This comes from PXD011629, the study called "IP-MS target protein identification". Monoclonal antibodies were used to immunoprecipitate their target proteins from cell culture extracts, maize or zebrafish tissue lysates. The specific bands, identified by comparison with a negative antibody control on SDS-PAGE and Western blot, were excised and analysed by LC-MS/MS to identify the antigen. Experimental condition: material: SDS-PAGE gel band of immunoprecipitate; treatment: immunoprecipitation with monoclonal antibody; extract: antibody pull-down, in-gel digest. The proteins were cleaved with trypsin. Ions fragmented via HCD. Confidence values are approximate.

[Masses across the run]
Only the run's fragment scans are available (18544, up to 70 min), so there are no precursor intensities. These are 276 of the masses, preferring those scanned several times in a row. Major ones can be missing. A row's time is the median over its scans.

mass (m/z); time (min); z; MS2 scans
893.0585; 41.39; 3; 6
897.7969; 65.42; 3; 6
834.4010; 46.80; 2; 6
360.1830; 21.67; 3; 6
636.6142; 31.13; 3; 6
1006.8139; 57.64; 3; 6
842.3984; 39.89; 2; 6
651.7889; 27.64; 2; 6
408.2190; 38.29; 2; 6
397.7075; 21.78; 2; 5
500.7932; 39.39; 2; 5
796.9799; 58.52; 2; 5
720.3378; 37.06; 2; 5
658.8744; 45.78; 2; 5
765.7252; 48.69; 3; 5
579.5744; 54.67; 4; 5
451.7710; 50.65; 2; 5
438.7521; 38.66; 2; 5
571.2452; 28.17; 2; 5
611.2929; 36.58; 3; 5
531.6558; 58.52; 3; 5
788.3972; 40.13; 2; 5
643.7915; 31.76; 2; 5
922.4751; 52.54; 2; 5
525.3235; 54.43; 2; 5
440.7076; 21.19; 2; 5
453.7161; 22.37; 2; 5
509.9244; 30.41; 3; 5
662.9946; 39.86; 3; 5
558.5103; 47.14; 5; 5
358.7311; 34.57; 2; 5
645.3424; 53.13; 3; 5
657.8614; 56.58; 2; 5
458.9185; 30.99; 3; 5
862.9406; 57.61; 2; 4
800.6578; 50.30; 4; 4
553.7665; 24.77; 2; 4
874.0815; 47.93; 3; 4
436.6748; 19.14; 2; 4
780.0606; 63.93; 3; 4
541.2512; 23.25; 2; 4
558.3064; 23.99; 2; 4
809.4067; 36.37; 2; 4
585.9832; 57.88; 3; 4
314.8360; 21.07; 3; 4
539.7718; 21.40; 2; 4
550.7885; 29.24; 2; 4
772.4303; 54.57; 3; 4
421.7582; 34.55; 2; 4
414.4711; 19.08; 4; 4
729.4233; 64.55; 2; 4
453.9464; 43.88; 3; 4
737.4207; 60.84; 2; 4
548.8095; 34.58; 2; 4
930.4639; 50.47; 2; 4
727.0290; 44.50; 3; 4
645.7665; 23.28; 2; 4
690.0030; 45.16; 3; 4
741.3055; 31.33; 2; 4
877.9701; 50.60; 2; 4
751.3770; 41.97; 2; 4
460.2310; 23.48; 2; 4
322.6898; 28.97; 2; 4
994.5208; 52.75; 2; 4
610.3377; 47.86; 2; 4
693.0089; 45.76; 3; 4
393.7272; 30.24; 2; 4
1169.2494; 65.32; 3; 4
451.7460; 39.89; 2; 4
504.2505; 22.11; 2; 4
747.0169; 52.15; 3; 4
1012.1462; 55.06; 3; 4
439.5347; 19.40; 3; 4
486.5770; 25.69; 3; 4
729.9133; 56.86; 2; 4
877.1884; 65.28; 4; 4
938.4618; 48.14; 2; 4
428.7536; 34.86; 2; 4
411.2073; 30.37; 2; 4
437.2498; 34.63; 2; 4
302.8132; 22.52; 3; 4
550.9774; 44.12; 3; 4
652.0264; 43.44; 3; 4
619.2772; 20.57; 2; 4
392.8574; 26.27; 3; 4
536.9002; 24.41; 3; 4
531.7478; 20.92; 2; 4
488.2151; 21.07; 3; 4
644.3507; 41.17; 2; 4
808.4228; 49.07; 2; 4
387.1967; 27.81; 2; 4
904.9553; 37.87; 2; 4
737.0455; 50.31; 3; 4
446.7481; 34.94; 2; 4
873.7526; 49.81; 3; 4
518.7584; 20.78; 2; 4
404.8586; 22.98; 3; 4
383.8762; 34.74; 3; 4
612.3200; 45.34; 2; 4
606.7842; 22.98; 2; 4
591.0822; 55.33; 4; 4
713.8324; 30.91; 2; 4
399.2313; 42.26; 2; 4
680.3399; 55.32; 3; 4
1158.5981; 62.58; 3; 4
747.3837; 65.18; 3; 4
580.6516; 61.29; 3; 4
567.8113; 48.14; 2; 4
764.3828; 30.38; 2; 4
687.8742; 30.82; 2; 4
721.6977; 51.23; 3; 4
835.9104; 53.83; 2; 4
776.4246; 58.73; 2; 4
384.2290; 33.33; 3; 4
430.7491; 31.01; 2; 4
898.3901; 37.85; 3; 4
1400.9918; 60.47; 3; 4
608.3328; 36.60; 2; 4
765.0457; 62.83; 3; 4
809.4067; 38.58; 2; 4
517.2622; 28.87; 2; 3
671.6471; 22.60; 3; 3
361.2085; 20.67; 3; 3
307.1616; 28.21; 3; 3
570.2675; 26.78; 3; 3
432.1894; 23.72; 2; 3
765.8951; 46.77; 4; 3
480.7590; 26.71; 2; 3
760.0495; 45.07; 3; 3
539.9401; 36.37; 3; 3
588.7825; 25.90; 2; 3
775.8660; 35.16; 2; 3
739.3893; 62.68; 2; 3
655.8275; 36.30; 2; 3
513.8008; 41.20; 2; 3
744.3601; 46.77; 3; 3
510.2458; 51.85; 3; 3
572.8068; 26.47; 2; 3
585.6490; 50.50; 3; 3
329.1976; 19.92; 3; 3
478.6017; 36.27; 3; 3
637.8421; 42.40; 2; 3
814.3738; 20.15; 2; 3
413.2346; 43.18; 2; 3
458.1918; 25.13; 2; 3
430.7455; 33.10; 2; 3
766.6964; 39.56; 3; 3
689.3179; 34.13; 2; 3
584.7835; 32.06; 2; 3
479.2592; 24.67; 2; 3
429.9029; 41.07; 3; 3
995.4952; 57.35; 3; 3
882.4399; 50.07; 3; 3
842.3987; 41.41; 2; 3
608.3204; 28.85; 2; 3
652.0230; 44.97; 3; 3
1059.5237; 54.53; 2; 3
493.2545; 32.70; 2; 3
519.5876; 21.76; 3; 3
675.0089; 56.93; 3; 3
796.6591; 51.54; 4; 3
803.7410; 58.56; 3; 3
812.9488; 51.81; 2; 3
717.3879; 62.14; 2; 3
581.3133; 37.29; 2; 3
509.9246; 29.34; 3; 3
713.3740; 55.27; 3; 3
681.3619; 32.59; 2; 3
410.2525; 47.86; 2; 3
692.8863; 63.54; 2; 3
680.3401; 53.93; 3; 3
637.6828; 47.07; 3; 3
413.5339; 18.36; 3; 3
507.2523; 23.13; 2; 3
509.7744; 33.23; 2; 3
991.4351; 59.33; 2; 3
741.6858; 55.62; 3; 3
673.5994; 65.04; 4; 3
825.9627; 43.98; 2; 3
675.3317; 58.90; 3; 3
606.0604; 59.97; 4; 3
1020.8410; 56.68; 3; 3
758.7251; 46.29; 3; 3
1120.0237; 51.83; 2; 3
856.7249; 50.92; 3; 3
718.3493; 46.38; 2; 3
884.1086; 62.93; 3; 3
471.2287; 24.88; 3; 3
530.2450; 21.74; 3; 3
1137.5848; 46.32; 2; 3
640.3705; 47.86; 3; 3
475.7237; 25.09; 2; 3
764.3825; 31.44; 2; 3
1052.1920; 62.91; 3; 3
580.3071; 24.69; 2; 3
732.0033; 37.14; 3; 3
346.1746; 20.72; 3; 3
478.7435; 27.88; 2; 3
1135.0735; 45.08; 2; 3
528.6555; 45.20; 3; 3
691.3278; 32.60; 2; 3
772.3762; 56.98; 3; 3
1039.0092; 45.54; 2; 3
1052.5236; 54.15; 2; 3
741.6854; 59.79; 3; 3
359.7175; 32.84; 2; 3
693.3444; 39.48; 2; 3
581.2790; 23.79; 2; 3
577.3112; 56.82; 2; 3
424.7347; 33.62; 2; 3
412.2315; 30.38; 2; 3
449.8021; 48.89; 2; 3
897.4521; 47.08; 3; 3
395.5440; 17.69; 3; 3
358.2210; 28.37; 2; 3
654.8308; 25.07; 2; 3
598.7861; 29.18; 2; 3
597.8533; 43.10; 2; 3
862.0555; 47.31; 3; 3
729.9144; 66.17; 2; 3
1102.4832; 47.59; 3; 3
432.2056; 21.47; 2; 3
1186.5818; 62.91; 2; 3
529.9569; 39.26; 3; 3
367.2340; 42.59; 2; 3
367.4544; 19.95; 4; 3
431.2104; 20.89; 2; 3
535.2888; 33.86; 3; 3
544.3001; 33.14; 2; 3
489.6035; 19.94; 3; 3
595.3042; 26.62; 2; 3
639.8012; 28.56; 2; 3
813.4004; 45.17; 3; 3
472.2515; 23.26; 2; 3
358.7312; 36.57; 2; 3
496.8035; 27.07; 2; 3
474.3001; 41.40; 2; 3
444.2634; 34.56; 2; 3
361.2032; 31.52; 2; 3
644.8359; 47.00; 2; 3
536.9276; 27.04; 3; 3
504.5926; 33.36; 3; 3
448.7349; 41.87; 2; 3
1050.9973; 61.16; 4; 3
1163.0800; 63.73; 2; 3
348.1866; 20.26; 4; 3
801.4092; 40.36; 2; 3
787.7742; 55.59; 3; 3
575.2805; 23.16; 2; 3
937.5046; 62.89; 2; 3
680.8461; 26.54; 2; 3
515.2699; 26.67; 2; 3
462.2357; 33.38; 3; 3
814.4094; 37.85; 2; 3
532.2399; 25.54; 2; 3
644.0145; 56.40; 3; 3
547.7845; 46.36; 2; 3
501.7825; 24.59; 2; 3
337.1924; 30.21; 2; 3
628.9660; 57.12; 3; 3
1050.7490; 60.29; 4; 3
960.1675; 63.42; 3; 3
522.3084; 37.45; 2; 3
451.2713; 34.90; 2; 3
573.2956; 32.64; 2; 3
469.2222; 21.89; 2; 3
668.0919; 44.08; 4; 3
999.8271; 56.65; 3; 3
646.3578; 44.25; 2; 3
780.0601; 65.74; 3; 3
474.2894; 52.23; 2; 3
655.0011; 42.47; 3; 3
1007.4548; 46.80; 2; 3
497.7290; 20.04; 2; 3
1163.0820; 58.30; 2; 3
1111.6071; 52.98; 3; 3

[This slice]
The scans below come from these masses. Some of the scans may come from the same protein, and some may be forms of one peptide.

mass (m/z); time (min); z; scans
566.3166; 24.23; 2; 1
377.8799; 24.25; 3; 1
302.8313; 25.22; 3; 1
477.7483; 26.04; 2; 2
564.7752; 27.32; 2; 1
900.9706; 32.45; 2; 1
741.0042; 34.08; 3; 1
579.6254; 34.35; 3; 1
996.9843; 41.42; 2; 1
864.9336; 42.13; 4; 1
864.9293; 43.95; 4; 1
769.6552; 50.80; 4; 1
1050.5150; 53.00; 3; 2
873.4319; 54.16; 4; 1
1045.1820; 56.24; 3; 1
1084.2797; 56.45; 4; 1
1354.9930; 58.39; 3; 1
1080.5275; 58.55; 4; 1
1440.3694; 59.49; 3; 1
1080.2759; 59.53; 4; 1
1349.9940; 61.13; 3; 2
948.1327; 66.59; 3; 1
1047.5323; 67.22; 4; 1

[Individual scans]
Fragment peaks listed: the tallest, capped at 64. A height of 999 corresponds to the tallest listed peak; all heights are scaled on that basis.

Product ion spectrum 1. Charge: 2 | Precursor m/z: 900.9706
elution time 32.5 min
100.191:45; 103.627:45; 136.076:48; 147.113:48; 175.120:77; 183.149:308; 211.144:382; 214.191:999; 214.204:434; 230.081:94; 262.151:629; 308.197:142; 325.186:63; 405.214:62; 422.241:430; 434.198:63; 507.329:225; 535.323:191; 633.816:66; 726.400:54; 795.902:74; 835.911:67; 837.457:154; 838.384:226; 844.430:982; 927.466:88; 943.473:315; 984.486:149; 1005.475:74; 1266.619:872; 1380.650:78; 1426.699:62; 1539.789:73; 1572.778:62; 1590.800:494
Matched peaks: {"175.120": "y1", "183.149": "a2", "211.144": "b2", "262.151": "y2", "308.197": "b3", "325.186": "internal-PLN", "422.241": "internal-PPLN", "434.198": "y4", "507.329": "a5", "535.323": "b5", "633.816": "y13++", "795.902": "y16++", "835.911": "y17-NH3++", "844.430": "y17++", "927.466": "y9", "984.486": "y10", "1266.619": "y13", "1380.650": "y14", "1539.789": "b16", "1572.778": "y16-H2O", "1590.800": "y16"}
Proposed peptide: IPPLNPGQGPGPNKGDSR, probability 99%
Protein: pre-mRNA 3' end processing protein WDR33 (WDR33, Q9C0J8, Homo sapiens)

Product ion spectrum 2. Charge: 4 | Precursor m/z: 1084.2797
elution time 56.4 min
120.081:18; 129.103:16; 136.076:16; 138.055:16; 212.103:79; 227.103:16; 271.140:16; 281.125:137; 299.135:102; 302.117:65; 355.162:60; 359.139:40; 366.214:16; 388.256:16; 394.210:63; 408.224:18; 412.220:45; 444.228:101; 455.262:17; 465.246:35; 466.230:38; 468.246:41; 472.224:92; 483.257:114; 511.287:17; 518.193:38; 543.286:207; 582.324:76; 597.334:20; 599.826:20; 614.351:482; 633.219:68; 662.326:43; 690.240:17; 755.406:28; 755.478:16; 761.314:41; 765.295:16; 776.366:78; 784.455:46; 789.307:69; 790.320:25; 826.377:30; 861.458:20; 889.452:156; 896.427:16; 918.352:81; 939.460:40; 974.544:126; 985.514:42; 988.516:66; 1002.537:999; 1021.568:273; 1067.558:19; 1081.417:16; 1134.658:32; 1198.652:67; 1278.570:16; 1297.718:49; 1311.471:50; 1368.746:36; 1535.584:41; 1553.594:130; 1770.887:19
Matched peaks: {"129.103": "y1-H2O", "136.076": "imm Y", "212.103": "internal-PN", "227.103": "internal-EP", "281.125": "internal-PNS-H2O", "299.135": "internal-PNS", "302.117": "internal-PGM[Oxidation]", "355.162": "internal-PEQ", "359.139": "internal-PGM[Oxidation]G", "388.256": "y3", "412.220": "internal-PNSL", "455.262": "internal-NLNL", "468.246": "internal-IPEQ", "472.224": "internal-PGM[Oxidation]GI", "483.257": "internal-PNSLA", "511.287": "y10-CH4SO++", "518.193": "internal-PGM[Oxidation]SE", "543.286": "y10++", "582.324": "internal-PNSLAV", "599.826": "y11++", "614.351": "y5", "633.219": "internal-PGM[Oxidation]SED", "662.326": "b5", "776.366": "b6", "784.455": "y7", "861.458": "a7", "889.452": "b7", "974.544": "a8", "985.514": "b8-NH3", "988.516": "y9", "1002.537": "b8", "1021.568": "y10-CH4SO", "1067.558": "y10-H2O", "1134.658": "y11-CH4SO", "1198.652": "y11", "1297.718": "y12", "1368.746": "y13"}
Proposed peptide: DRYNLNLLPGM[Oxidation]SEDGVEYDDLEPNSLAVIPGM[Oxidation]GIPEQLK, probability 90%
Protein: pre-mRNA 3' end processing protein WDR33 (WDR33, Q9C0J8, Homo sapiens)

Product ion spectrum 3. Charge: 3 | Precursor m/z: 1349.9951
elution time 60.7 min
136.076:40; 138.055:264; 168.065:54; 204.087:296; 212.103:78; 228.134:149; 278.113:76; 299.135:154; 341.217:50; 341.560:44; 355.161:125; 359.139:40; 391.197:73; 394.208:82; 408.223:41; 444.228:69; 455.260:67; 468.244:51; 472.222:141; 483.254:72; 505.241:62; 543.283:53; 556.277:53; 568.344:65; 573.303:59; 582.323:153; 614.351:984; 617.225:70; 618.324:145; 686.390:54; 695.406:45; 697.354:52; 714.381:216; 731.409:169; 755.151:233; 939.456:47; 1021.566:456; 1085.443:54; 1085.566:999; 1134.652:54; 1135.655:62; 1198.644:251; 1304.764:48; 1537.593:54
Matched peaks: {"136.076": "imm Y", "212.103": "internal-PN", "228.134": "internal-NL", "278.113": "b2", "299.135": "internal-PNS", "341.217": "internal-LNL", "355.161": "internal-PEQ", "359.139": "internal-PGM[Oxidation]G", "391.197": "b3", "455.260": "internal-NLNL", "468.244": "internal-IPEQ", "472.222": "internal-PGM[Oxidation]GI", "483.254": "internal-PNSLA", "505.241": "b4", "543.283": "y10++", "582.323": "internal-PNSLAV", "614.351": "y5", "617.225": "internal-PGMSED", "618.324": "b5", "714.381": "b6-NH3", "731.409": "b6", "1021.566": "y10-CH4SO", "1085.566": "y10", "1134.652": "y11-CH4SO", "1135.655": "y11-CH4SO isotope", "1198.644": "y11", "1304.764": "y13-CH4SO"}
Proposed peptide: YNLNLLPGMSEDGVEYDDLEPNSLAVIPGM[Oxidation]GIPEQLK via the M+1 peak, probability 50% / YNLNLLPGMSEDGVEYDDLEPNSLAVIP[Oxidation]GMGIPEQLK via the M+1 peak, probability 10%
Protein: pre-mRNA 3' end processing protein WDR33 (WDR33, Q9C0J8, Homo sapiens), if the peptide is right

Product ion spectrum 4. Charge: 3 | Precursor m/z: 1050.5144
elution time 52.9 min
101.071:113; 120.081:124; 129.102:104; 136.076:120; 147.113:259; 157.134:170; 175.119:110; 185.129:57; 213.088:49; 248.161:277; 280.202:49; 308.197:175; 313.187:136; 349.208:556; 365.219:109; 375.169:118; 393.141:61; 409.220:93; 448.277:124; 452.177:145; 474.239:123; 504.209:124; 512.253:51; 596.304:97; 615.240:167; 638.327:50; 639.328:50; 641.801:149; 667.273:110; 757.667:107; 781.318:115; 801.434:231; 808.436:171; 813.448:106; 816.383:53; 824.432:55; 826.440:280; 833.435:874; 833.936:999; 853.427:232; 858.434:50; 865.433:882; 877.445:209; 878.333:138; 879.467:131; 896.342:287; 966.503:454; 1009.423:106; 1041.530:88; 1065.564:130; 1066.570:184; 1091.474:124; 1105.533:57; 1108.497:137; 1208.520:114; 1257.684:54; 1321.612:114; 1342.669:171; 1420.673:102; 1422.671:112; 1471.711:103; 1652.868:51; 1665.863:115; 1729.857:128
Matched peaks: {"101.071": "imm Q", "129.102": "y1-H2O", "136.076": "imm Y", "147.113": "y1", "157.134": "a2", "185.129": "b2", "248.161": "y2", "308.197": "internal-PPI", "313.187": "b3", "349.208": "y3", "365.219": "internal-PPIG", "375.169": "internal-M[Oxidation]LN", "393.141": "internal-YND", "448.277": "y4", "504.209": "internal-PDAGY", "512.253": "internal-PPIGM[Oxidation]", "596.304": "b6", "667.273": "internal-PDAGYY", "813.448": "y8-CH4SO", "816.383": "b8", "833.435": "y16-CH4SO++", "833.936": "y16-CH4SO++ isotope", "865.433": "y16++", "877.445": "y8", "1041.530": "y10-CH4SO", "1105.533": "y10", "1208.520": "b11", "1321.612": "b12", "1420.673": "b13", "1422.671": "y13", "1665.863": "y16-CH4SO", "1729.857": "y16"}
Proposed peptide: AIQPDAGYYNDLVPPIGM[Oxidation]LNNPM[Oxidation]NAVTTK, probability 99%
Protein: pre-mRNA 3' end processing protein WDR33 (WDR33, Q9C0J8, Homo sapiens)

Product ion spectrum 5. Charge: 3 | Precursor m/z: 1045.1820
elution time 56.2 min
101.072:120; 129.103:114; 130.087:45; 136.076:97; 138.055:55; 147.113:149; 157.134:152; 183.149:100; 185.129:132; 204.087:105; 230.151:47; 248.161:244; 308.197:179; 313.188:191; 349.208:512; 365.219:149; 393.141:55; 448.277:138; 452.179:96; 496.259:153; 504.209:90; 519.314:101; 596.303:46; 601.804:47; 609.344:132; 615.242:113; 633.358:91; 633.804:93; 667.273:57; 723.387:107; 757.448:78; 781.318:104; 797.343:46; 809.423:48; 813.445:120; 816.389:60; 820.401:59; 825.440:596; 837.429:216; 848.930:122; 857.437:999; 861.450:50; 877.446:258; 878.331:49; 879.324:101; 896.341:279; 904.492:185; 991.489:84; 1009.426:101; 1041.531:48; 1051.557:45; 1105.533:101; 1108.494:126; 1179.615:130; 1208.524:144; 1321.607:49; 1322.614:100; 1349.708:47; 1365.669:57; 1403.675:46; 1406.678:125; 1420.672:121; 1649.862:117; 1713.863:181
Against scan 4, the neutral mass is about 16.00 Da lighter. Shared peaks include that scan's b12, b13, y1, y2, y3, y4, y8 and y10. Moved by the same mass, divided by the ion's charge: scan 4's y13 to 1406.678, y16 to 1713.863, y16++ to 857.437.
Matched peaks: {"101.072": "imm Q", "129.103": "y1-H2O", "130.087": "y1-NH3", "136.076": "imm Y", "147.113": "y1", "157.134": "a2", "185.129": "b2", "230.151": "y2-H2O", "248.161": "y2", "308.197": "internal-PPI", "313.188": "b3", "349.208": "y3", "365.219": "internal-PPIG", "393.141": "internal-YND", "448.277": "y4", "496.259": "internal-PPIGM", "504.209": "internal-PDAGY", "519.314": "y5", "596.303": "b6", "609.344": "internal-PPIGML", "633.358": "y6", "667.273": "internal-PDAGYY", "813.445": "y8-CH4SO", "816.389": "b8", "825.440": "y16-CH4SO++", "848.930": "y16-NH3++", "857.437": "y16++", "877.446": "y8", "991.489": "y9", "1041.531": "y10-CH4SO", "1105.533": "y10", "1208.524": "b11", "1321.607": "b12", "1406.678": "y13", "1420.672": "b13", "1649.862": "y16-CH4SO", "1713.863": "y16"}
Proposed peptide: AIQPDAGYYNDLVPPIGMLNNPM[Oxidation]NAVTTK, probability 99%
Protein: pre-mRNA 3' end processing protein WDR33 (WDR33, Q9C0J8, Homo sapiens)

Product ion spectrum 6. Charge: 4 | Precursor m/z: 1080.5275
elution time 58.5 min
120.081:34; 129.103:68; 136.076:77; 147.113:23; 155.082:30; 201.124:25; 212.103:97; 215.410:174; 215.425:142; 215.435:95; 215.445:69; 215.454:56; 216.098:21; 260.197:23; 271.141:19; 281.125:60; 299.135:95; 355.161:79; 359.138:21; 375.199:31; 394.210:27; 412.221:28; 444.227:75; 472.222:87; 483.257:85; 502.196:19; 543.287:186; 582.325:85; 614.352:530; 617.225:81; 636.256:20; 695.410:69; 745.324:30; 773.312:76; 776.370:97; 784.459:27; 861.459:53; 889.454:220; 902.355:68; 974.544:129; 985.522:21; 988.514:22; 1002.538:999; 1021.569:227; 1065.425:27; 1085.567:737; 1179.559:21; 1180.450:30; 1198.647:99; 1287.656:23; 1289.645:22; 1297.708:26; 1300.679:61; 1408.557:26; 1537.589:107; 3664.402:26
Matched peaks: {"129.103": "y1-H2O", "136.076": "imm Y", "147.113": "y1", "155.082": "internal-PG", "201.124": "internal-SL", "212.103": "internal-PN", "260.197": "y2", "281.125": "internal-PNS-H2O", "299.135": "internal-PNS", "355.161": "internal-PEQ", "359.138": "internal-PGM[Oxidation]G", "412.221": "internal-PNSL", "472.222": "internal-PGM[Oxidation]GI", "483.257": "internal-PNSLA", "502.196": "internal-PGMSE", "543.287": "y10++", "582.325": "internal-PNSLAV", "614.352": "y5", "617.225": "internal-PGMSED", "776.370": "b6", "784.459": "y7", "861.459": "a7", "889.454": "b7", "974.544": "a8", "988.514": "y9", "1002.538": "b8", "1021.569": "y10-CH4SO", "1085.567": "y10", "1198.647": "y11", "1287.656": "b11"}
Proposed peptide: DRYNLNLLPGMSEDGVEYDDLEPNSLAVIPGM[Oxidation]GIPEQLK via the M+1 peak, probability 85%
Protein: pre-mRNA 3' end processing protein WDR33 (WDR33, Q9C0J8, Homo sapiens)

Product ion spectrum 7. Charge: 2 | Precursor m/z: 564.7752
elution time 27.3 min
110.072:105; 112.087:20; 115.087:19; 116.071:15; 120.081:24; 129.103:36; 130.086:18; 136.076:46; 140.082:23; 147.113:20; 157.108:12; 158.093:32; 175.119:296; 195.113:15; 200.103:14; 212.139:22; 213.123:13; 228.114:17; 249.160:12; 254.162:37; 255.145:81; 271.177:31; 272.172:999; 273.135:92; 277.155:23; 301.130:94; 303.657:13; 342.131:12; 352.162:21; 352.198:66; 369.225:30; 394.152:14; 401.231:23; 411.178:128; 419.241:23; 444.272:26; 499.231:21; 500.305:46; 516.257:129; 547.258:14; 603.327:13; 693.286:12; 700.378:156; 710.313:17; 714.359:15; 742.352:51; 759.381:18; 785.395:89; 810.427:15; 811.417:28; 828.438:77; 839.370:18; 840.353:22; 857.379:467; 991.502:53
Matched peaks: {"112.087": "imm R-NH3", "120.081": "imm F", "157.108": "y1-H2O", "158.093": "y1-NH3", "175.119": "y1", "254.162": "y2-H2O", "255.145": "y2-NH3", "272.172": "y2", "342.131": "internal-DPE", "401.231": "b3", "499.231": "b4-NH3", "516.257": "b4", "710.313": "y6-H2O", "714.359": "a6", "742.352": "b6", "839.370": "b7-H2O", "840.353": "b7-NH3", "857.379": "b7"}
Proposed peptide: FPRDPEDPR, probability 99%
Protein: pre-mRNA 3' end processing protein WDR33 (WDR33, Q9C0J8, Homo sapiens)

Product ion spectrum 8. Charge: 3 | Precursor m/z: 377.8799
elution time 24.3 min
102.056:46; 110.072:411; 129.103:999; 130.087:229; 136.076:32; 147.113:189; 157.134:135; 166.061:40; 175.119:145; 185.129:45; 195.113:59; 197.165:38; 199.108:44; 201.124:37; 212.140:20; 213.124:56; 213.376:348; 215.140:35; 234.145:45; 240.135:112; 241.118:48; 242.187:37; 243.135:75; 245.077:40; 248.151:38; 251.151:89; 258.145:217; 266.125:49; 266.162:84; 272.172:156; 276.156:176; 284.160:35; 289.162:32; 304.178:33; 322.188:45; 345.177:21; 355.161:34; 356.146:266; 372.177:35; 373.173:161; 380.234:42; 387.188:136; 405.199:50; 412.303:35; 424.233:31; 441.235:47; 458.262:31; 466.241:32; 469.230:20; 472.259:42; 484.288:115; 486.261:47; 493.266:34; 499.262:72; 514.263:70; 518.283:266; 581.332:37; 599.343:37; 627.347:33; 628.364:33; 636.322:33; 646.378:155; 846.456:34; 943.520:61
Matched peaks: {"102.056": "imm E", "129.103": "y1-H2O", "130.087": "y1-NH3", "147.113": "y1", "240.135": "b2-H2O", "241.118": "b2-NH3", "258.145": "b2", "276.156": "y2", "345.177": "a3", "355.161": "b3-H2O", "356.146": "b3-NH3", "372.177": "internal-LEE", "373.173": "b3", "380.234": "y6++", "387.188": "y3-H2O", "405.199": "y3", "458.262": "a4", "469.230": "b4-NH3", "486.261": "b4", "493.266": "b8++", "518.283": "y4", "628.364": "y5-H2O", "646.378": "y5"}
Proposed peptide: KEDIKLEEK, probability 99%
Protein: pre-mRNA 3' end processing protein WDR33 (WDR33, Q9C0J8, Homo sapiens)

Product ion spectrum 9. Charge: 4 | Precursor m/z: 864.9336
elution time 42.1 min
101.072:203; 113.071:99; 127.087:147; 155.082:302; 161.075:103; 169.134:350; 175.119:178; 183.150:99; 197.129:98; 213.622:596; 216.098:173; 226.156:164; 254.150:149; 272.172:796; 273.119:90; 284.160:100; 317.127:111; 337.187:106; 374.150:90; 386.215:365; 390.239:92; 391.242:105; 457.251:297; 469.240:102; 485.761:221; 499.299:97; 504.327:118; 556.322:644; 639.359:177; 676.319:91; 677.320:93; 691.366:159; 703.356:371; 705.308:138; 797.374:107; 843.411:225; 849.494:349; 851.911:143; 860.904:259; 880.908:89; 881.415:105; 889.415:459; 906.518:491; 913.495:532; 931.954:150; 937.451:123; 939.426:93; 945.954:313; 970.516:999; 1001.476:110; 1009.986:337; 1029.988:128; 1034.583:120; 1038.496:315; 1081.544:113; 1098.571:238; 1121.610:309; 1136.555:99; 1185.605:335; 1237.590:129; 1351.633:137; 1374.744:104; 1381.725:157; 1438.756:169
Matched peaks: {"101.072": "imm Q", "127.087": "internal-GP-CO", "155.082": "internal-GP", "161.075": "a2", "169.134": "internal-PV-CO", "175.119": "y1", "197.129": "internal-PV", "216.098": "internal-SQ", "254.150": "internal-GPV", "272.172": "y2", "273.119": "internal-GSQ", "284.160": "internal-PVS", "317.127": "b3", "374.150": "b4", "386.215": "y3", "457.251": "y8++", "469.240": "internal-PVSQG", "485.761": "y9++", "499.299": "y4", "556.322": "y5", "639.359": "y6-CH4SO", "676.319": "b14++", "677.320": "a7", "691.366": "y13++", "703.356": "y6", "705.308": "b7", "849.494": "y8-CH4SO", "860.904": "b18++", "880.908": "b19-NH3++", "881.415": "b19-NH3++ isotope", "889.415": "b19++", "906.518": "y9-CH4SO", "913.495": "y8", "937.451": "b20-NH3++", "939.426": "b9", "945.954": "b20++", "970.516": "y9", "1001.476": "b21-NH3++", "1009.986": "b21++", "1029.988": "b22-NH3++", "1038.496": "b22++", "1081.544": "y10-NH3", "1098.571": "y10", "1121.610": "y11-CH4SO", "1136.555": "b24++", "1185.605": "y11", "1237.590": "b12", "1351.633": "b14", "1374.744": "y14-CH4SO", "1381.725": "y13", "1438.756": "y14"}
Proposed peptide: GMQGPPHPHGIQGGPGSQGIQGPVSQGPLM[Oxidation]GLNPR, probability 99%
Protein: pre-mRNA 3' end processing protein WDR33 (WDR33, Q9C0J8, Homo sapiens)

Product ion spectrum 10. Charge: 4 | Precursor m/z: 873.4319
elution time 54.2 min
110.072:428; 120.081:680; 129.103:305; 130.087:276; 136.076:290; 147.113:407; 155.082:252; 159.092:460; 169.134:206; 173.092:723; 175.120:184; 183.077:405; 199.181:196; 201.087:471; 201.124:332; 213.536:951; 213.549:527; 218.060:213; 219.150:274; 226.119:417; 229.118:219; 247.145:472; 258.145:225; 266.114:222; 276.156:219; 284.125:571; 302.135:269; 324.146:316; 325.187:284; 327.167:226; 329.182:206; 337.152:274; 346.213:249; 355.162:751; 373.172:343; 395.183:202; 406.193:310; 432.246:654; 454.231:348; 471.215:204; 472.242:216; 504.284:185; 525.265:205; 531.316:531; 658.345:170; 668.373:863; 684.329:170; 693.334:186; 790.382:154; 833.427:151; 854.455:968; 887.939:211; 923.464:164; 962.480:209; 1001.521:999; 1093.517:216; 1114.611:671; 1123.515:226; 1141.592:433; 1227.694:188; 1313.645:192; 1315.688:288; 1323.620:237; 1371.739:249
Matched peaks: {"110.072": "imm H", "120.081": "imm F", "129.103": "y1-H2O", "130.087": "y1-NH3", "147.113": "y1", "159.092": "imm W", "173.092": "a2", "183.077": "b2-H2O", "201.087": "b2", "201.124": "internal-SL", "229.118": "internal-VE", "258.145": "y2-H2O", "276.156": "y2", "284.125": "b3-H2O", "302.135": "b3", "324.146": "internal-WH", "355.162": "b4-H2O", "373.172": "b4", "395.183": "internal-AWH", "432.246": "y4", "454.231": "b5-H2O", "471.215": "internal-FWH", "472.242": "b5", "531.316": "y5", "668.373": "y6", "684.329": "b13-H2O++", "693.334": "b13++", "854.455": "y7", "887.939": "y17++", "923.464": "y18++", "1001.521": "y8", "1114.611": "y9", "1123.515": "b23-H2O++", "1227.694": "y10", "1371.739": "y12"}
Proposed peptide: EATAVAWHPVHEGLFASGGSDGSLLFWHVGVEK, probability 99%
Protein: pre-mRNA 3' end processing protein WDR33 (WDR33, Q9C0J8, Homo sapiens)

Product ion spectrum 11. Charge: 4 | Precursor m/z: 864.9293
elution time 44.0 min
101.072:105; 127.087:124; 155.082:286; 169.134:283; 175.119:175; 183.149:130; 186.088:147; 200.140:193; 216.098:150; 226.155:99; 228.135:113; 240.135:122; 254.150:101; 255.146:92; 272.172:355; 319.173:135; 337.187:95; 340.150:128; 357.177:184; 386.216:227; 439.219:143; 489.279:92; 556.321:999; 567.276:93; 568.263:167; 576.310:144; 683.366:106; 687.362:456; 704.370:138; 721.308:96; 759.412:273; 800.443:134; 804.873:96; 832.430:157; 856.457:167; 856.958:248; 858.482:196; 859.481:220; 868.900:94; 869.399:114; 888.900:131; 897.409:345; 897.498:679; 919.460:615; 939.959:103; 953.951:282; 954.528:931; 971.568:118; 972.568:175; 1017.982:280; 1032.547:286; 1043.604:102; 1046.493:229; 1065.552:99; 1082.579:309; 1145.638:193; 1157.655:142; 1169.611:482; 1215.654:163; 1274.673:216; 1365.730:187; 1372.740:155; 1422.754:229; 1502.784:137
The same precursor as scan 9, but 2 min later. A modification may sit on another residue here, which would move the fragments between the two sites. Shared peaks include scan 9's y1, y2, y3 and y5.
Matched peaks: {"101.072": "imm Q", "127.087": "internal-GP-CO", "155.082": "internal-GP", "175.119": "y1", "186.088": "internal-QG", "200.140": "internal-LN-CO", "216.098": "internal-SQ", "228.135": "internal-LN", "254.150": "internal-GPV", "255.146": "y2-NH3", "272.172": "y2", "386.216": "y3", "556.321": "y5", "683.366": "y13++", "687.362": "y6", "721.308": "b7", "800.443": "y7", "804.873": "b17++", "868.900": "b18++", "869.399": "b18++ isotope", "888.900": "b19-NH3++", "897.409": "b19++", "897.498": "y8", "953.951": "b20++", "954.528": "y9", "1017.982": "b21++", "1046.493": "b22++", "1065.552": "y10-NH3", "1082.579": "y10", "1169.611": "y11", "1365.730": "y13", "1422.754": "y14"}
Proposed peptide: GM[Oxidation]QGPPHPHGIQGGPGSQGIQGPVSQGPLMGLNPR, probability 98%
Protein: pre-mRNA 3' end processing protein WDR33 (WDR33, Q9C0J8, Homo sapiens)

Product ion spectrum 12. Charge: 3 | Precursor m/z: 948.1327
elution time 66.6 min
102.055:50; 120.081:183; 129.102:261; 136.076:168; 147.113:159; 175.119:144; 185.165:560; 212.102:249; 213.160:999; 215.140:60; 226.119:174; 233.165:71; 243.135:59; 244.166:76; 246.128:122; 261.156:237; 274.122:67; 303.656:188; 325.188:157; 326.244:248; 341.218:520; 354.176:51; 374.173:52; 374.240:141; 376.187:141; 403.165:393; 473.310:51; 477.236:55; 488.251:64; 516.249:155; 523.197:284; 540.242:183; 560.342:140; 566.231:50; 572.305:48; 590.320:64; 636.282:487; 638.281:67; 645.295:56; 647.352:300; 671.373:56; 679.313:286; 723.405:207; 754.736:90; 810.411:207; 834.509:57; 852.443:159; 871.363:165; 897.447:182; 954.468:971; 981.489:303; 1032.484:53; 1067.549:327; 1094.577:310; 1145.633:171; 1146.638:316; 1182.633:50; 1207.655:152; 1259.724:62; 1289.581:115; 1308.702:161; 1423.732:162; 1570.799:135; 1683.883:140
Matched peaks: {"102.055": "imm E", "120.081": "imm F", "136.076": "imm Y", "175.119": "y1", "246.128": "a2", "274.122": "b2", "354.176": "internal-PQQ", "374.173": "internal-MEL", "376.187": "internal-EFV", "403.165": "b3", "488.251": "a4", "516.249": "b4", "540.242": "internal-PQQAD", "647.352": "y5", "679.313": "b5", "810.411": "y6", "897.447": "y7", "954.468": "y8", "1032.484": "b8", "1067.549": "y9", "1289.581": "b11"}
Proposed peptide: C[Carbamidomethyl]LEIYPQQADAMELLLGSYPEFVR, probability 99%
Protein: Ribosomal oxygenase 1 (RIOX1, Q9H6W3, Homo sapiens)
Probable co-eluting peptide: IVLFDTLLEEYSVLNK (2+), giving y1 147.113, b2 213.160, y2 261.156, b3 326.244, y3 374.240, b4 473.310, y5 560.342, y6 723.405, y7 852.443, y8 981.489, y9 1094.577, y10 1207.655, y11 1308.702, b12 1423.732, y13 1570.799, y14 1683.883

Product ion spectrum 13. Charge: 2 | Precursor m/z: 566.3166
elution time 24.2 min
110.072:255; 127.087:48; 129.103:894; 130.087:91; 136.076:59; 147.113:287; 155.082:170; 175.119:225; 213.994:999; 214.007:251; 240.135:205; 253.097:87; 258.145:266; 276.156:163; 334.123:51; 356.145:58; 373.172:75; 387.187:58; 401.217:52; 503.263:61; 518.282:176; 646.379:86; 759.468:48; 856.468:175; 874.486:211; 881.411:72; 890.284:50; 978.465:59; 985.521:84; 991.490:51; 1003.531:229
Same neutral mass as scan 8, in a different charge state and at about the same time. The peaks in common include that scan's b2, b3, y1, y2, y4 and y5.
Matched peaks: {"129.103": "y1-H2O", "130.087": "y1-NH3", "147.113": "y1", "240.135": "b2-H2O", "258.145": "b2", "276.156": "y2", "356.145": "b3-NH3", "373.172": "b3", "387.187": "y3-H2O", "518.282": "y4", "646.379": "y5", "759.468": "y6", "874.486": "y7", "985.521": "b8", "1003.531": "y8"}
Proposed peptide: KEDIKLEEK, probability 99%
Protein: pre-mRNA 3' end processing protein WDR33 (WDR33, Q9C0J8, Homo sapiens)

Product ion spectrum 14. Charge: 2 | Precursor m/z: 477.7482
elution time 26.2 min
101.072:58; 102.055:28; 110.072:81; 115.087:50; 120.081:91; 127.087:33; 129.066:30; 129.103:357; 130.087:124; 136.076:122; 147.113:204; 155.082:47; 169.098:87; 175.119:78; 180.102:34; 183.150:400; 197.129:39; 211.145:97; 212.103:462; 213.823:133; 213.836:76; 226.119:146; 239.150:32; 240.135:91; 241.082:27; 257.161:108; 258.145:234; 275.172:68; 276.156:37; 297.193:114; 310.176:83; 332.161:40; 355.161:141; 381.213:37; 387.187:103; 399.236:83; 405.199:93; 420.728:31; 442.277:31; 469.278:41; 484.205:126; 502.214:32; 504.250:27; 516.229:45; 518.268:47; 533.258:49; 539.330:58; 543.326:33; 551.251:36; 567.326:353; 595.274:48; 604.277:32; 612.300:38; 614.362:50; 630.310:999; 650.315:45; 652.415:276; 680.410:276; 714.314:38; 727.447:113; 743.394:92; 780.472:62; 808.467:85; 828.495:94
Matched peaks: {"101.072": "imm Q", "102.055": "imm E", "129.103": "y1-H2O", "130.087": "y1-NH3", "147.113": "y1", "212.103": "b3", "258.145": "y2-H2O", "276.156": "y2", "355.161": "internal-PQE", "387.187": "y3-H2O", "405.199": "y3", "420.728": "y7++", "484.205": "internal-PQEE", "516.229": "y4-NH3", "533.258": "y4", "612.300": "y5-H2O", "630.310": "y5", "743.394": "y6"}
Proposed peptide: GGPLPQEEK, probability 99%
Protein: pre-mRNA 3' end processing protein WDR33 (WDR33, Q9C0J8, Homo sapiens)
Probable co-eluting peptide: RLEPAIQK (2+), giving y2 275.172, b3 399.236, b5 567.326, b6 680.410, b7 808.467

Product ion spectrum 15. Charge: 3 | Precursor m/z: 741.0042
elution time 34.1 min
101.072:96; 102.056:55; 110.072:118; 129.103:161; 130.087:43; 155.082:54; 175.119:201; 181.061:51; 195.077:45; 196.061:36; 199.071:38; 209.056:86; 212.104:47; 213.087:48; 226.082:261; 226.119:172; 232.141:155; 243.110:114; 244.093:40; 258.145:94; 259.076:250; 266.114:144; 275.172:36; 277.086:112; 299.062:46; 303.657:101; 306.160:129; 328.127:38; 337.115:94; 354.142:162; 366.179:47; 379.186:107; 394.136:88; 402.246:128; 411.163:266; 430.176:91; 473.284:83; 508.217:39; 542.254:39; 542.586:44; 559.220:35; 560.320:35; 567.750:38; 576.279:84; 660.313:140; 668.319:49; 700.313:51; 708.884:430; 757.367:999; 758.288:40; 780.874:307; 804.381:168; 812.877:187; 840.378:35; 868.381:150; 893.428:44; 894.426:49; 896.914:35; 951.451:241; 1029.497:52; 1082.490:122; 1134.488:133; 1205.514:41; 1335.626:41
Matched peaks: {"101.072": "imm Q", "102.056": "a1", "110.072": "imm H", "155.082": "internal-GP", "175.119": "y1", "226.082": "b2-H2O", "226.119": "internal-PQ", "243.110": "internal-NQ", "244.093": "b2", "306.160": "y2", "354.142": "b3-H2O", "379.186": "y6++", "411.163": "b4-H2O", "430.176": "internal-PQGM[Oxidation]", "508.217": "b5-H2O", "660.313": "y5", "668.319": "y12-CH4SO++", "700.313": "y12++", "757.367": "y6", "780.874": "y14-CH4SO++", "812.877": "y14++", "894.426": "y7", "896.914": "y16++", "951.451": "y8", "1082.490": "y9", "1335.626": "y12-CH4SO"}
Proposed peptide: ENQGPAPQGM[Oxidation]IMGHPPQEMR, probability 98%
Protein: pre-mRNA 3' end processing protein WDR33 (WDR33, Q9C0J8, Homo sapiens)

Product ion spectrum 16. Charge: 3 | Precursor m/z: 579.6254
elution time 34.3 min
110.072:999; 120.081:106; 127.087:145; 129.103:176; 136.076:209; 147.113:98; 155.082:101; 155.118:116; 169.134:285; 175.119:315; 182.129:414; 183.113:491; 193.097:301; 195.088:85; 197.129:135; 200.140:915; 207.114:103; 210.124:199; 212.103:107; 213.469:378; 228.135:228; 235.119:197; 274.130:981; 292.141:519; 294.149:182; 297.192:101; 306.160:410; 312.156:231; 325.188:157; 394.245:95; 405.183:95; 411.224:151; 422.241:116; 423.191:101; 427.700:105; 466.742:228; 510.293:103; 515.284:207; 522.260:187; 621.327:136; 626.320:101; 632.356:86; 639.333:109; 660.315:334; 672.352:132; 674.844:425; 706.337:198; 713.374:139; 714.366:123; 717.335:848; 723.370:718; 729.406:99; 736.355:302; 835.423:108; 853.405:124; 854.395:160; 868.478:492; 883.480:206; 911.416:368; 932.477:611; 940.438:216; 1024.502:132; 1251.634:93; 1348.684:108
Matched peaks: {"110.072": "imm H", "127.087": "a2", "155.082": "b2", "175.119": "y1", "195.088": "internal-GH", "212.103": "internal-PGG", "235.119": "internal-PH", "274.130": "b3-H2O", "292.141": "b3", "306.160": "y2", "422.241": "internal-PPGGL", "427.700": "y7++", "626.320": "y12++", "660.315": "y5", "674.844": "y13++", "713.374": "b8", "714.366": "y14-H2O++", "717.335": "y6", "723.370": "y14++", "854.395": "y7", "883.480": "b10", "911.416": "y8", "1024.502": "y9", "1251.634": "y12", "1348.684": "y13"}
Proposed peptide: GPHPPGGLLGHGPQEMR, probability 99%
Protein: pre-mRNA 3' end processing protein WDR33 (WDR33, Q9C0J8, Homo sapiens)
Probable co-eluting peptide: QVPVDVVEM[Oxidation]K (2+), giving y1 147.113, b2 228.135, y2 294.149, b3 325.188, y3 423.191, y4 522.260, y5 621.327, y6 736.355, y7 835.423, y8 932.477

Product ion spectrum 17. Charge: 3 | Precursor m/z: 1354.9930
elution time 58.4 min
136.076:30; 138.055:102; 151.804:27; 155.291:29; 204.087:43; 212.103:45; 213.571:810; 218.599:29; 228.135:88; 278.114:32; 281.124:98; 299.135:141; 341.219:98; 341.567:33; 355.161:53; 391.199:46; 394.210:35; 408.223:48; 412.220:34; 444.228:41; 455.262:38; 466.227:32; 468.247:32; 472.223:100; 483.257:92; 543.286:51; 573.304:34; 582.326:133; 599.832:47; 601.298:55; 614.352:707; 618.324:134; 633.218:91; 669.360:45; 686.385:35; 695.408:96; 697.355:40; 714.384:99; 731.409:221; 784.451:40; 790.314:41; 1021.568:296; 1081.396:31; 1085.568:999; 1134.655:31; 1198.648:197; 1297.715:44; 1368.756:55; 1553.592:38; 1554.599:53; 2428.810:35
Compared with scan 2, the neutral mass is about 271.13 Da lighter. Shared peaks include scan 2's y5, y7, y10++, y11, y11++, y12 and y13. Moved by the same mass: scan 2's b5 to 391.199 (b3 here), b7 to 618.324 (b5 here), b8 to 731.409 (b6 here).
Matched peaks: {"136.076": "imm Y", "212.103": "internal-PN", "228.135": "internal-NL", "278.114": "b2", "281.124": "internal-PNS-H2O", "299.135": "internal-PNS", "341.219": "internal-LNL", "355.161": "internal-PEQ", "391.199": "b3", "412.220": "internal-PNSL", "455.262": "internal-NLNL", "468.247": "internal-IPEQ", "472.223": "internal-PGM[Oxidation]GI", "483.257": "internal-PNSLA", "543.286": "y10++", "582.326": "internal-PNSLAV", "599.832": "y11++", "601.298": "b5-NH3", "614.352": "y5", "618.324": "b5", "633.218": "internal-PGM[Oxidation]SED", "714.384": "b6-NH3", "731.409": "b6", "784.451": "y7", "1021.568": "y10-CH4SO", "1085.568": "y10", "1134.655": "y11-CH4SO", "1198.648": "y11", "1297.715": "y12", "1368.756": "y13"}
Proposed peptide: YNLNLLPGM[Oxidation]SEDGVEYDDLEPNSLAVIPGM[Oxidation]GIPEQLK, probability 90%
Protein: pre-mRNA 3' end processing protein WDR33 (WDR33, Q9C0J8, Homo sapiens)

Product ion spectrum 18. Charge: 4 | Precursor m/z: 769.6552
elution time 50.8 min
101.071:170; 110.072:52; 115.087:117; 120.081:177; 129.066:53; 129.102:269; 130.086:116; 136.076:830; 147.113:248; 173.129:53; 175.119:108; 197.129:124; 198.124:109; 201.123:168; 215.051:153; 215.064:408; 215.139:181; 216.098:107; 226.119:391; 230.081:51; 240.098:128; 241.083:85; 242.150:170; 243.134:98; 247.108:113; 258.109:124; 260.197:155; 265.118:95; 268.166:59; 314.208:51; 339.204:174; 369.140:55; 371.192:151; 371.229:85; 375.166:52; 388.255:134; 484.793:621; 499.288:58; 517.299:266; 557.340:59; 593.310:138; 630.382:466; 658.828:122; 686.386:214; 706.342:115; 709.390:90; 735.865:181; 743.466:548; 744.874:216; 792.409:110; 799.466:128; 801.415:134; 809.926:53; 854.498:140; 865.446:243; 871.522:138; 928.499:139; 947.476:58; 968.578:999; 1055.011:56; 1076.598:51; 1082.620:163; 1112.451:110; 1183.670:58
Matched peaks: {"101.071": "imm Q", "129.102": "b2++", "130.086": "y1-NH3", "136.076": "imm Y", "147.113": "y1", "197.129": "internal-TL-H2O", "198.124": "internal-PQ-CO", "215.139": "internal-TL", "216.098": "internal-TN", "226.119": "internal-PQ", "240.098": "internal-EQ-H2O", "242.150": "internal-LQ", "243.134": "internal-EI", "247.108": "internal-YT-H2O", "258.109": "internal-EQ", "260.197": "y2", "265.118": "internal-YT", "339.204": "internal-PQL", "371.192": "internal-IEQ", "371.229": "y3-NH3", "388.255": "y3", "484.793": "y8++", "499.288": "y4-H2O", "517.299": "y4", "557.340": "b5", "593.310": "b10++", "630.382": "y5", "658.828": "b11++", "686.386": "b6", "709.390": "internal-PQLLEQ", "735.865": "b13-H2O++", "743.466": "y6", "744.874": "b13++", "792.409": "b14-H2O++", "799.466": "b7", "801.415": "b14++", "854.498": "y7-NH3", "865.446": "b15++", "871.522": "y7", "968.578": "y8", "1082.620": "y9", "1183.670": "y10"}
Proposed peptide: KKTQAEIEQEMATLQYTNPQLLEQLK, probability 99%
Protein: pre-mRNA 3' end processing protein WDR33 (WDR33, Q9C0J8, Homo sapiens)

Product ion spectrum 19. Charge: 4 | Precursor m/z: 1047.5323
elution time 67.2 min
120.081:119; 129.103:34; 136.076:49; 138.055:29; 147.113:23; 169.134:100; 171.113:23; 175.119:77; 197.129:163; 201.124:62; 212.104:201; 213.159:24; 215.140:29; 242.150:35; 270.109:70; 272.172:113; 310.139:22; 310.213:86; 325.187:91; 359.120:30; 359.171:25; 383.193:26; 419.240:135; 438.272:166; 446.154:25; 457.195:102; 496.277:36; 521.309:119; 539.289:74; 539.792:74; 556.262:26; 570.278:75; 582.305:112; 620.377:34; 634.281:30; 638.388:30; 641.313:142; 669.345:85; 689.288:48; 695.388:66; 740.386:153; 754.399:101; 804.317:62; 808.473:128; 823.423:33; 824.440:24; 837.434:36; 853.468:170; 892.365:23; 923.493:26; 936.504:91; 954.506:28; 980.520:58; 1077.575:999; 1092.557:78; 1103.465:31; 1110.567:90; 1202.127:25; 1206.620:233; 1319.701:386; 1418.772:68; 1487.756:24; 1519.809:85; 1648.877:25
Matched peaks: {"120.081": "imm F", "136.076": "imm Y", "169.134": "a2", "171.113": "internal-LG", "175.119": "y1", "197.129": "b2", "201.124": "internal-TV", "212.104": "internal-PN", "213.159": "internal-VL", "215.140": "internal-LT", "242.150": "internal-LQ", "270.109": "internal-PGD", "272.172": "y2", "310.213": "internal-PVL", "359.120": "internal-QDD", "359.171": "internal-PNF", "383.193": "internal-GEPV", "419.240": "y3", "438.272": "internal-PVLQ", "446.154": "internal-SQDD", "457.195": "internal-PTEE", "496.277": "internal-PGDLL", "539.289": "y9++", "539.792": "y9++ isotope", "556.262": "b5", "570.278": "internal-PTEEL", "582.305": "y4", "638.388": "internal-PVLQTV", "641.313": "internal-PTEELA", "669.345": "b6", "689.288": "internal-PNFSQD", "695.388": "y5", "740.386": "b7", "808.473": "y6", "824.440": "y14++", "853.468": "b8", "923.493": "y7", "936.504": "b9-H2O", "954.506": "b9", "980.520": "y8", "1077.575": "y9", "1110.567": "b11-H2O", "1206.620": "y10", "1319.701": "y11", "1418.772": "y12", "1519.809": "y13"}
Proposed peptide: VPTEELALTSSPNFSQDDLGEPVLQTVLEPGDLLYFPR, probability 99%
Protein: Ribosomal oxygenase 1 (RIOX1, Q9H6W3, Homo sapiens)

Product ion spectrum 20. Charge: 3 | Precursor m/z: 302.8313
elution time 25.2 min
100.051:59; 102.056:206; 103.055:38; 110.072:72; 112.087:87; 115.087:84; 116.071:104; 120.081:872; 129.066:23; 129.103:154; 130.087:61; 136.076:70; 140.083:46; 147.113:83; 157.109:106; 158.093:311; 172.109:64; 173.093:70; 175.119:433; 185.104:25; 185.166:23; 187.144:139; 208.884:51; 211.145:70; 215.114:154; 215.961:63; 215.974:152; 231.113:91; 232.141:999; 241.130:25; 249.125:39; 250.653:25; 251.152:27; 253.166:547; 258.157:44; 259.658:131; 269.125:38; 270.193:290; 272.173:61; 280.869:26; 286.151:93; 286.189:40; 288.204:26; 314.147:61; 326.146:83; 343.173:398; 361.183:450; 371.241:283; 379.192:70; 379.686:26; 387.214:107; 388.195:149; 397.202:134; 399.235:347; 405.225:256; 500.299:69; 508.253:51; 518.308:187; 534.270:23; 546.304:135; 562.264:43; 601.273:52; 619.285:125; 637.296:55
Matched peaks: {"102.056": "imm E", "112.087": "imm R-NH3", "120.081": "imm F", "157.109": "y1-H2O", "158.093": "y1-NH3", "175.119": "y1", "215.114": "y2-NH3", "232.141": "y2", "253.166": "b2-NH3", "258.157": "internal-RE-CO", "270.193": "b2", "286.151": "internal-RE", "343.173": "y3-H2O", "361.183": "y3", "371.241": "a3", "388.195": "y6-H2O++", "397.202": "y6++", "399.235": "b3", "508.253": "y4", "518.308": "a4", "546.304": "b4", "562.264": "internal-REFE", "619.285": "y5-H2O", "637.296": "y5"}
Proposed peptide: LREFEGR, probability 99%
Protein: pre-mRNA 3' end processing protein WDR33 (WDR33, Q9C0J8, Homo sapiens)

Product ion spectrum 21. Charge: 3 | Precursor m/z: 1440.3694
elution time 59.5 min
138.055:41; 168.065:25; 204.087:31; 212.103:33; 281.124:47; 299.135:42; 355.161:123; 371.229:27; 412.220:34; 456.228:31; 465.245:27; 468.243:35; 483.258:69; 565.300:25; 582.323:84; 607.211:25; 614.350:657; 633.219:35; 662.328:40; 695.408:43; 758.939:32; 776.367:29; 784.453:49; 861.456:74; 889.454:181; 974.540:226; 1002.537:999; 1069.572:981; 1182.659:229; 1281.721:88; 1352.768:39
Matched peaks: {"212.103": "internal-PN", "281.124": "internal-PNS-H2O", "299.135": "internal-PNS", "355.161": "internal-PEQ", "371.229": "y3-NH3", "412.220": "internal-PNSL", "456.228": "internal-PGMGI", "468.243": "internal-IPEQ", "483.258": "internal-PNSLA", "582.323": "internal-PNSLAV", "614.350": "y5", "633.219": "internal-PGM[Oxidation]SED", "662.328": "b5", "776.367": "b6", "784.453": "y7", "861.456": "a7", "889.454": "b7", "974.540": "a8", "1002.537": "b8", "1069.572": "y10", "1182.659": "y11", "1281.721": "y12", "1352.768": "y13"}
Proposed peptide: DRYNLNLLPGM[Oxidation]SEDGVEYDDLEPNSLAVIPGMGIPEQLK via the M+1 peak, probability 65% / DRYNLNLLP[Oxidation]GMSEDGVEYDDLEPNSLAVIPGMGIPEQLK via the M+1 peak, probability 20%
Protein: pre-mRNA 3' end processing protein WDR33 (WDR33, Q9C0J8, Homo sapiens)

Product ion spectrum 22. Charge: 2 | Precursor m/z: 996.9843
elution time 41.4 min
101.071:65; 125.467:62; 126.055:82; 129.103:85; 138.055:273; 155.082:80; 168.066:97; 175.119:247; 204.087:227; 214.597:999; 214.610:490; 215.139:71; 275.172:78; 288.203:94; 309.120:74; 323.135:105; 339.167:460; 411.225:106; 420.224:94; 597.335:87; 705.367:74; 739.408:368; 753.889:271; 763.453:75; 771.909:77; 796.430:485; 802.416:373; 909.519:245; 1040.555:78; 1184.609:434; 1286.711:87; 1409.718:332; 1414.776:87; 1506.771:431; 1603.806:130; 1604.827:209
Matched peaks: {"101.071": "imm Q", "155.082": "internal-GP", "175.119": "y1", "288.203": "y2", "420.224": "internal-PPPQ", "705.367": "y13++", "739.408": "y6", "753.889": "y14++", "796.430": "y7", "802.416": "y15++", "909.519": "y8", "1040.555": "y9", "1184.609": "y11", "1409.718": "y13", "1506.771": "y14"}
Proposed peptide: GM[Oxidation]QGPPPQGSMLGPPQELR, probability 99%
Protein: pre-mRNA 3' end processing protein WDR33 (WDR33, Q9C0J8, Homo sapiens)

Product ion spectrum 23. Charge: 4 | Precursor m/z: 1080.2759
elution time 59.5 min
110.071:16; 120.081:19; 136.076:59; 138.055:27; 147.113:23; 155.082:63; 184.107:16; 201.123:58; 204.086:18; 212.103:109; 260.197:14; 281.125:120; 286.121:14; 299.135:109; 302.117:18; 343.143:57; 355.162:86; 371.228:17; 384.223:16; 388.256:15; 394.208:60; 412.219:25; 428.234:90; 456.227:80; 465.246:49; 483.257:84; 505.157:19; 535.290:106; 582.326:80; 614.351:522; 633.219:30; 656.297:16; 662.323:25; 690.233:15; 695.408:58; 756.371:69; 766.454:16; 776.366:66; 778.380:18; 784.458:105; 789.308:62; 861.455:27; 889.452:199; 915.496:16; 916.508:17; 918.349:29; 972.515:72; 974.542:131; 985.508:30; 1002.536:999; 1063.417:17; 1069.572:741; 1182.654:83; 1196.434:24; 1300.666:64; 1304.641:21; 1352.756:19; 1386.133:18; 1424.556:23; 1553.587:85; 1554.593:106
Against scan 2, this peptide measures about 16.02 Da lighter. Shared peaks include that scan's b5, b6, b7, b8, y3, y5 and y7. Moved by the same mass, divided by the ion's charge: scan 2's y9 to 972.515, y10++ to 535.290, y11 to 1182.654, y13 to 1352.756.
Matched peaks: {"136.076": "imm Y", "147.113": "y1", "155.082": "internal-PG", "184.107": "internal-PN-CO", "201.123": "internal-SL", "212.103": "internal-PN", "260.197": "y2", "281.125": "internal-PNS-H2O", "286.121": "internal-PGM", "299.135": "internal-PNS", "302.117": "internal-PGM[Oxidation]", "343.143": "internal-PGMG", "355.162": "internal-PEQ", "371.228": "y3-NH3", "388.256": "y3", "412.219": "internal-PNSL", "456.227": "internal-PGMGI", "483.257": "internal-PNSLA", "535.290": "y10++", "582.326": "internal-PNSLAV", "614.351": "y5", "633.219": "internal-PGM[Oxidation]SED", "662.323": "b5", "776.366": "b6", "784.458": "y7", "861.455": "a7", "889.452": "b7", "915.496": "y8", "972.515": "y9", "974.542": "a8", "985.508": "b8-NH3", "1002.536": "b8", "1069.572": "y10", "1182.654": "y11", "1352.756": "y13"}
Proposed peptide: DRYNLNLLPGM[Oxidation]SEDGVEYDDLEPNSLAVIPGMGIPEQLK, probability 90%
Protein: pre-mRNA 3' end processing protein WDR33 (WDR33, Q9C0J8, Homo sapiens)

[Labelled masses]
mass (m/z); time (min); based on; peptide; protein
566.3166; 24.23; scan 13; KEDIKLEEK; WDR33
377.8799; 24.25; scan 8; KEDIKLEEK; WDR33
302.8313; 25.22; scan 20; LREFEGR; WDR33
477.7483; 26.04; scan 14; GGPLPQEEK; WDR33
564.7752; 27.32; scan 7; FPRDPEDPR; WDR33
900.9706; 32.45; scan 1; IPPLNPGQGPGPNKGDSR; WDR33
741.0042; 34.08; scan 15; ENQGPAPQGM[Oxidation]IMGHPPQEMR; WDR33
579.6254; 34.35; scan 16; GPHPPGGLLGHGPQEMR; WDR33
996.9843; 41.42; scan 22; GM[Oxidation]QGPPPQGSMLGPPQELR; WDR33
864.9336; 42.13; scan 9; GMQGPPHPHGIQGGPGSQGIQGPVSQGPLM[Oxidation]GLNPR; WDR33
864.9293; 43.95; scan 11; GM[Oxidation]QGPPHPHGIQGGPGSQGIQGPVSQGPLMGLNPR; WDR33
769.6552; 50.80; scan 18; KKTQAEIEQEMATLQYTNPQLLEQLK; WDR33
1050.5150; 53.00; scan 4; AIQPDAGYYNDLVPPIGM[Oxidation]LNNPM[Oxidation]NAVTTK; WDR33
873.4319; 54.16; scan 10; EATAVAWHPVHEGLFASGGSDGSLLFWHVGVEK; WDR33
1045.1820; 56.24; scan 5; AIQPDAGYYNDLVPPIGMLNNPM[Oxidation]NAVTTK; WDR33
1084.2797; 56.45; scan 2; DRYNLNLLPGM[Oxidation]SEDGVEYDDLEPNSLAVIPGM[Oxidation]GIPEQLK; WDR33
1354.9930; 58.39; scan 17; YNLNLLPGM[Oxidation]SEDGVEYDDLEPNSLAVIPGM[Oxidation]GIPEQLK; WDR33
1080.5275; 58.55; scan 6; DRYNLNLLPGMSEDGVEYDDLEPNSLAVIPGM[Oxidation]GIPEQLK via the M+1 peak; WDR33
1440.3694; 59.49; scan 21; DRYNLNLLPGM[Oxidation]SEDGVEYDDLEPNSLAVIPGMGIPEQLK via the M+1 peak (site uncertain); WDR33
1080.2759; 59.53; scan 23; DRYNLNLLPGM[Oxidation]SEDGVEYDDLEPNSLAVIPGMGIPEQLK; WDR33
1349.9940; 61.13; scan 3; YNLNLLPGMSEDGVEYDDLEPNSLAVIPGM[Oxidation]GIPEQLK via the M+1 peak (uncertain); WDR33, if the peptide is right
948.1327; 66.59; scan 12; C[Carbamidomethyl]LEIYPQQADAMELLLGSYPEFVR; RIOX1
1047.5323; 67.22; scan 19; VPTEELALTSSPNFSQDDLGEPVLQTVLEPGDLLYFPR; RIOX1

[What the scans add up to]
- Scans 1, 2, 4, 5, 6, 7, 8, 9, 10, 11, 13, 14, 15, 16, 17, 18, 20, 21, 22 and 23: 14 peptides of pre-mRNA 3' end processing protein WDR33 (WDR33, Q9C0J8, Homo sapiens). These scans cover residues 81-109, 333-365, 413-451, 526-560, 748-782, 792-828, 835-853, 943-960, 1029-1044 and 1087-1095 of its 1336 residues. Scan 3 may belong here too.
- Scans 12 and 19: 2 peptides of Ribosomal oxygenase 1 (RIOX1, Q9H6W3, Homo sapiens). These scans cover residues 364-401 and 584-607 of its 641 residues.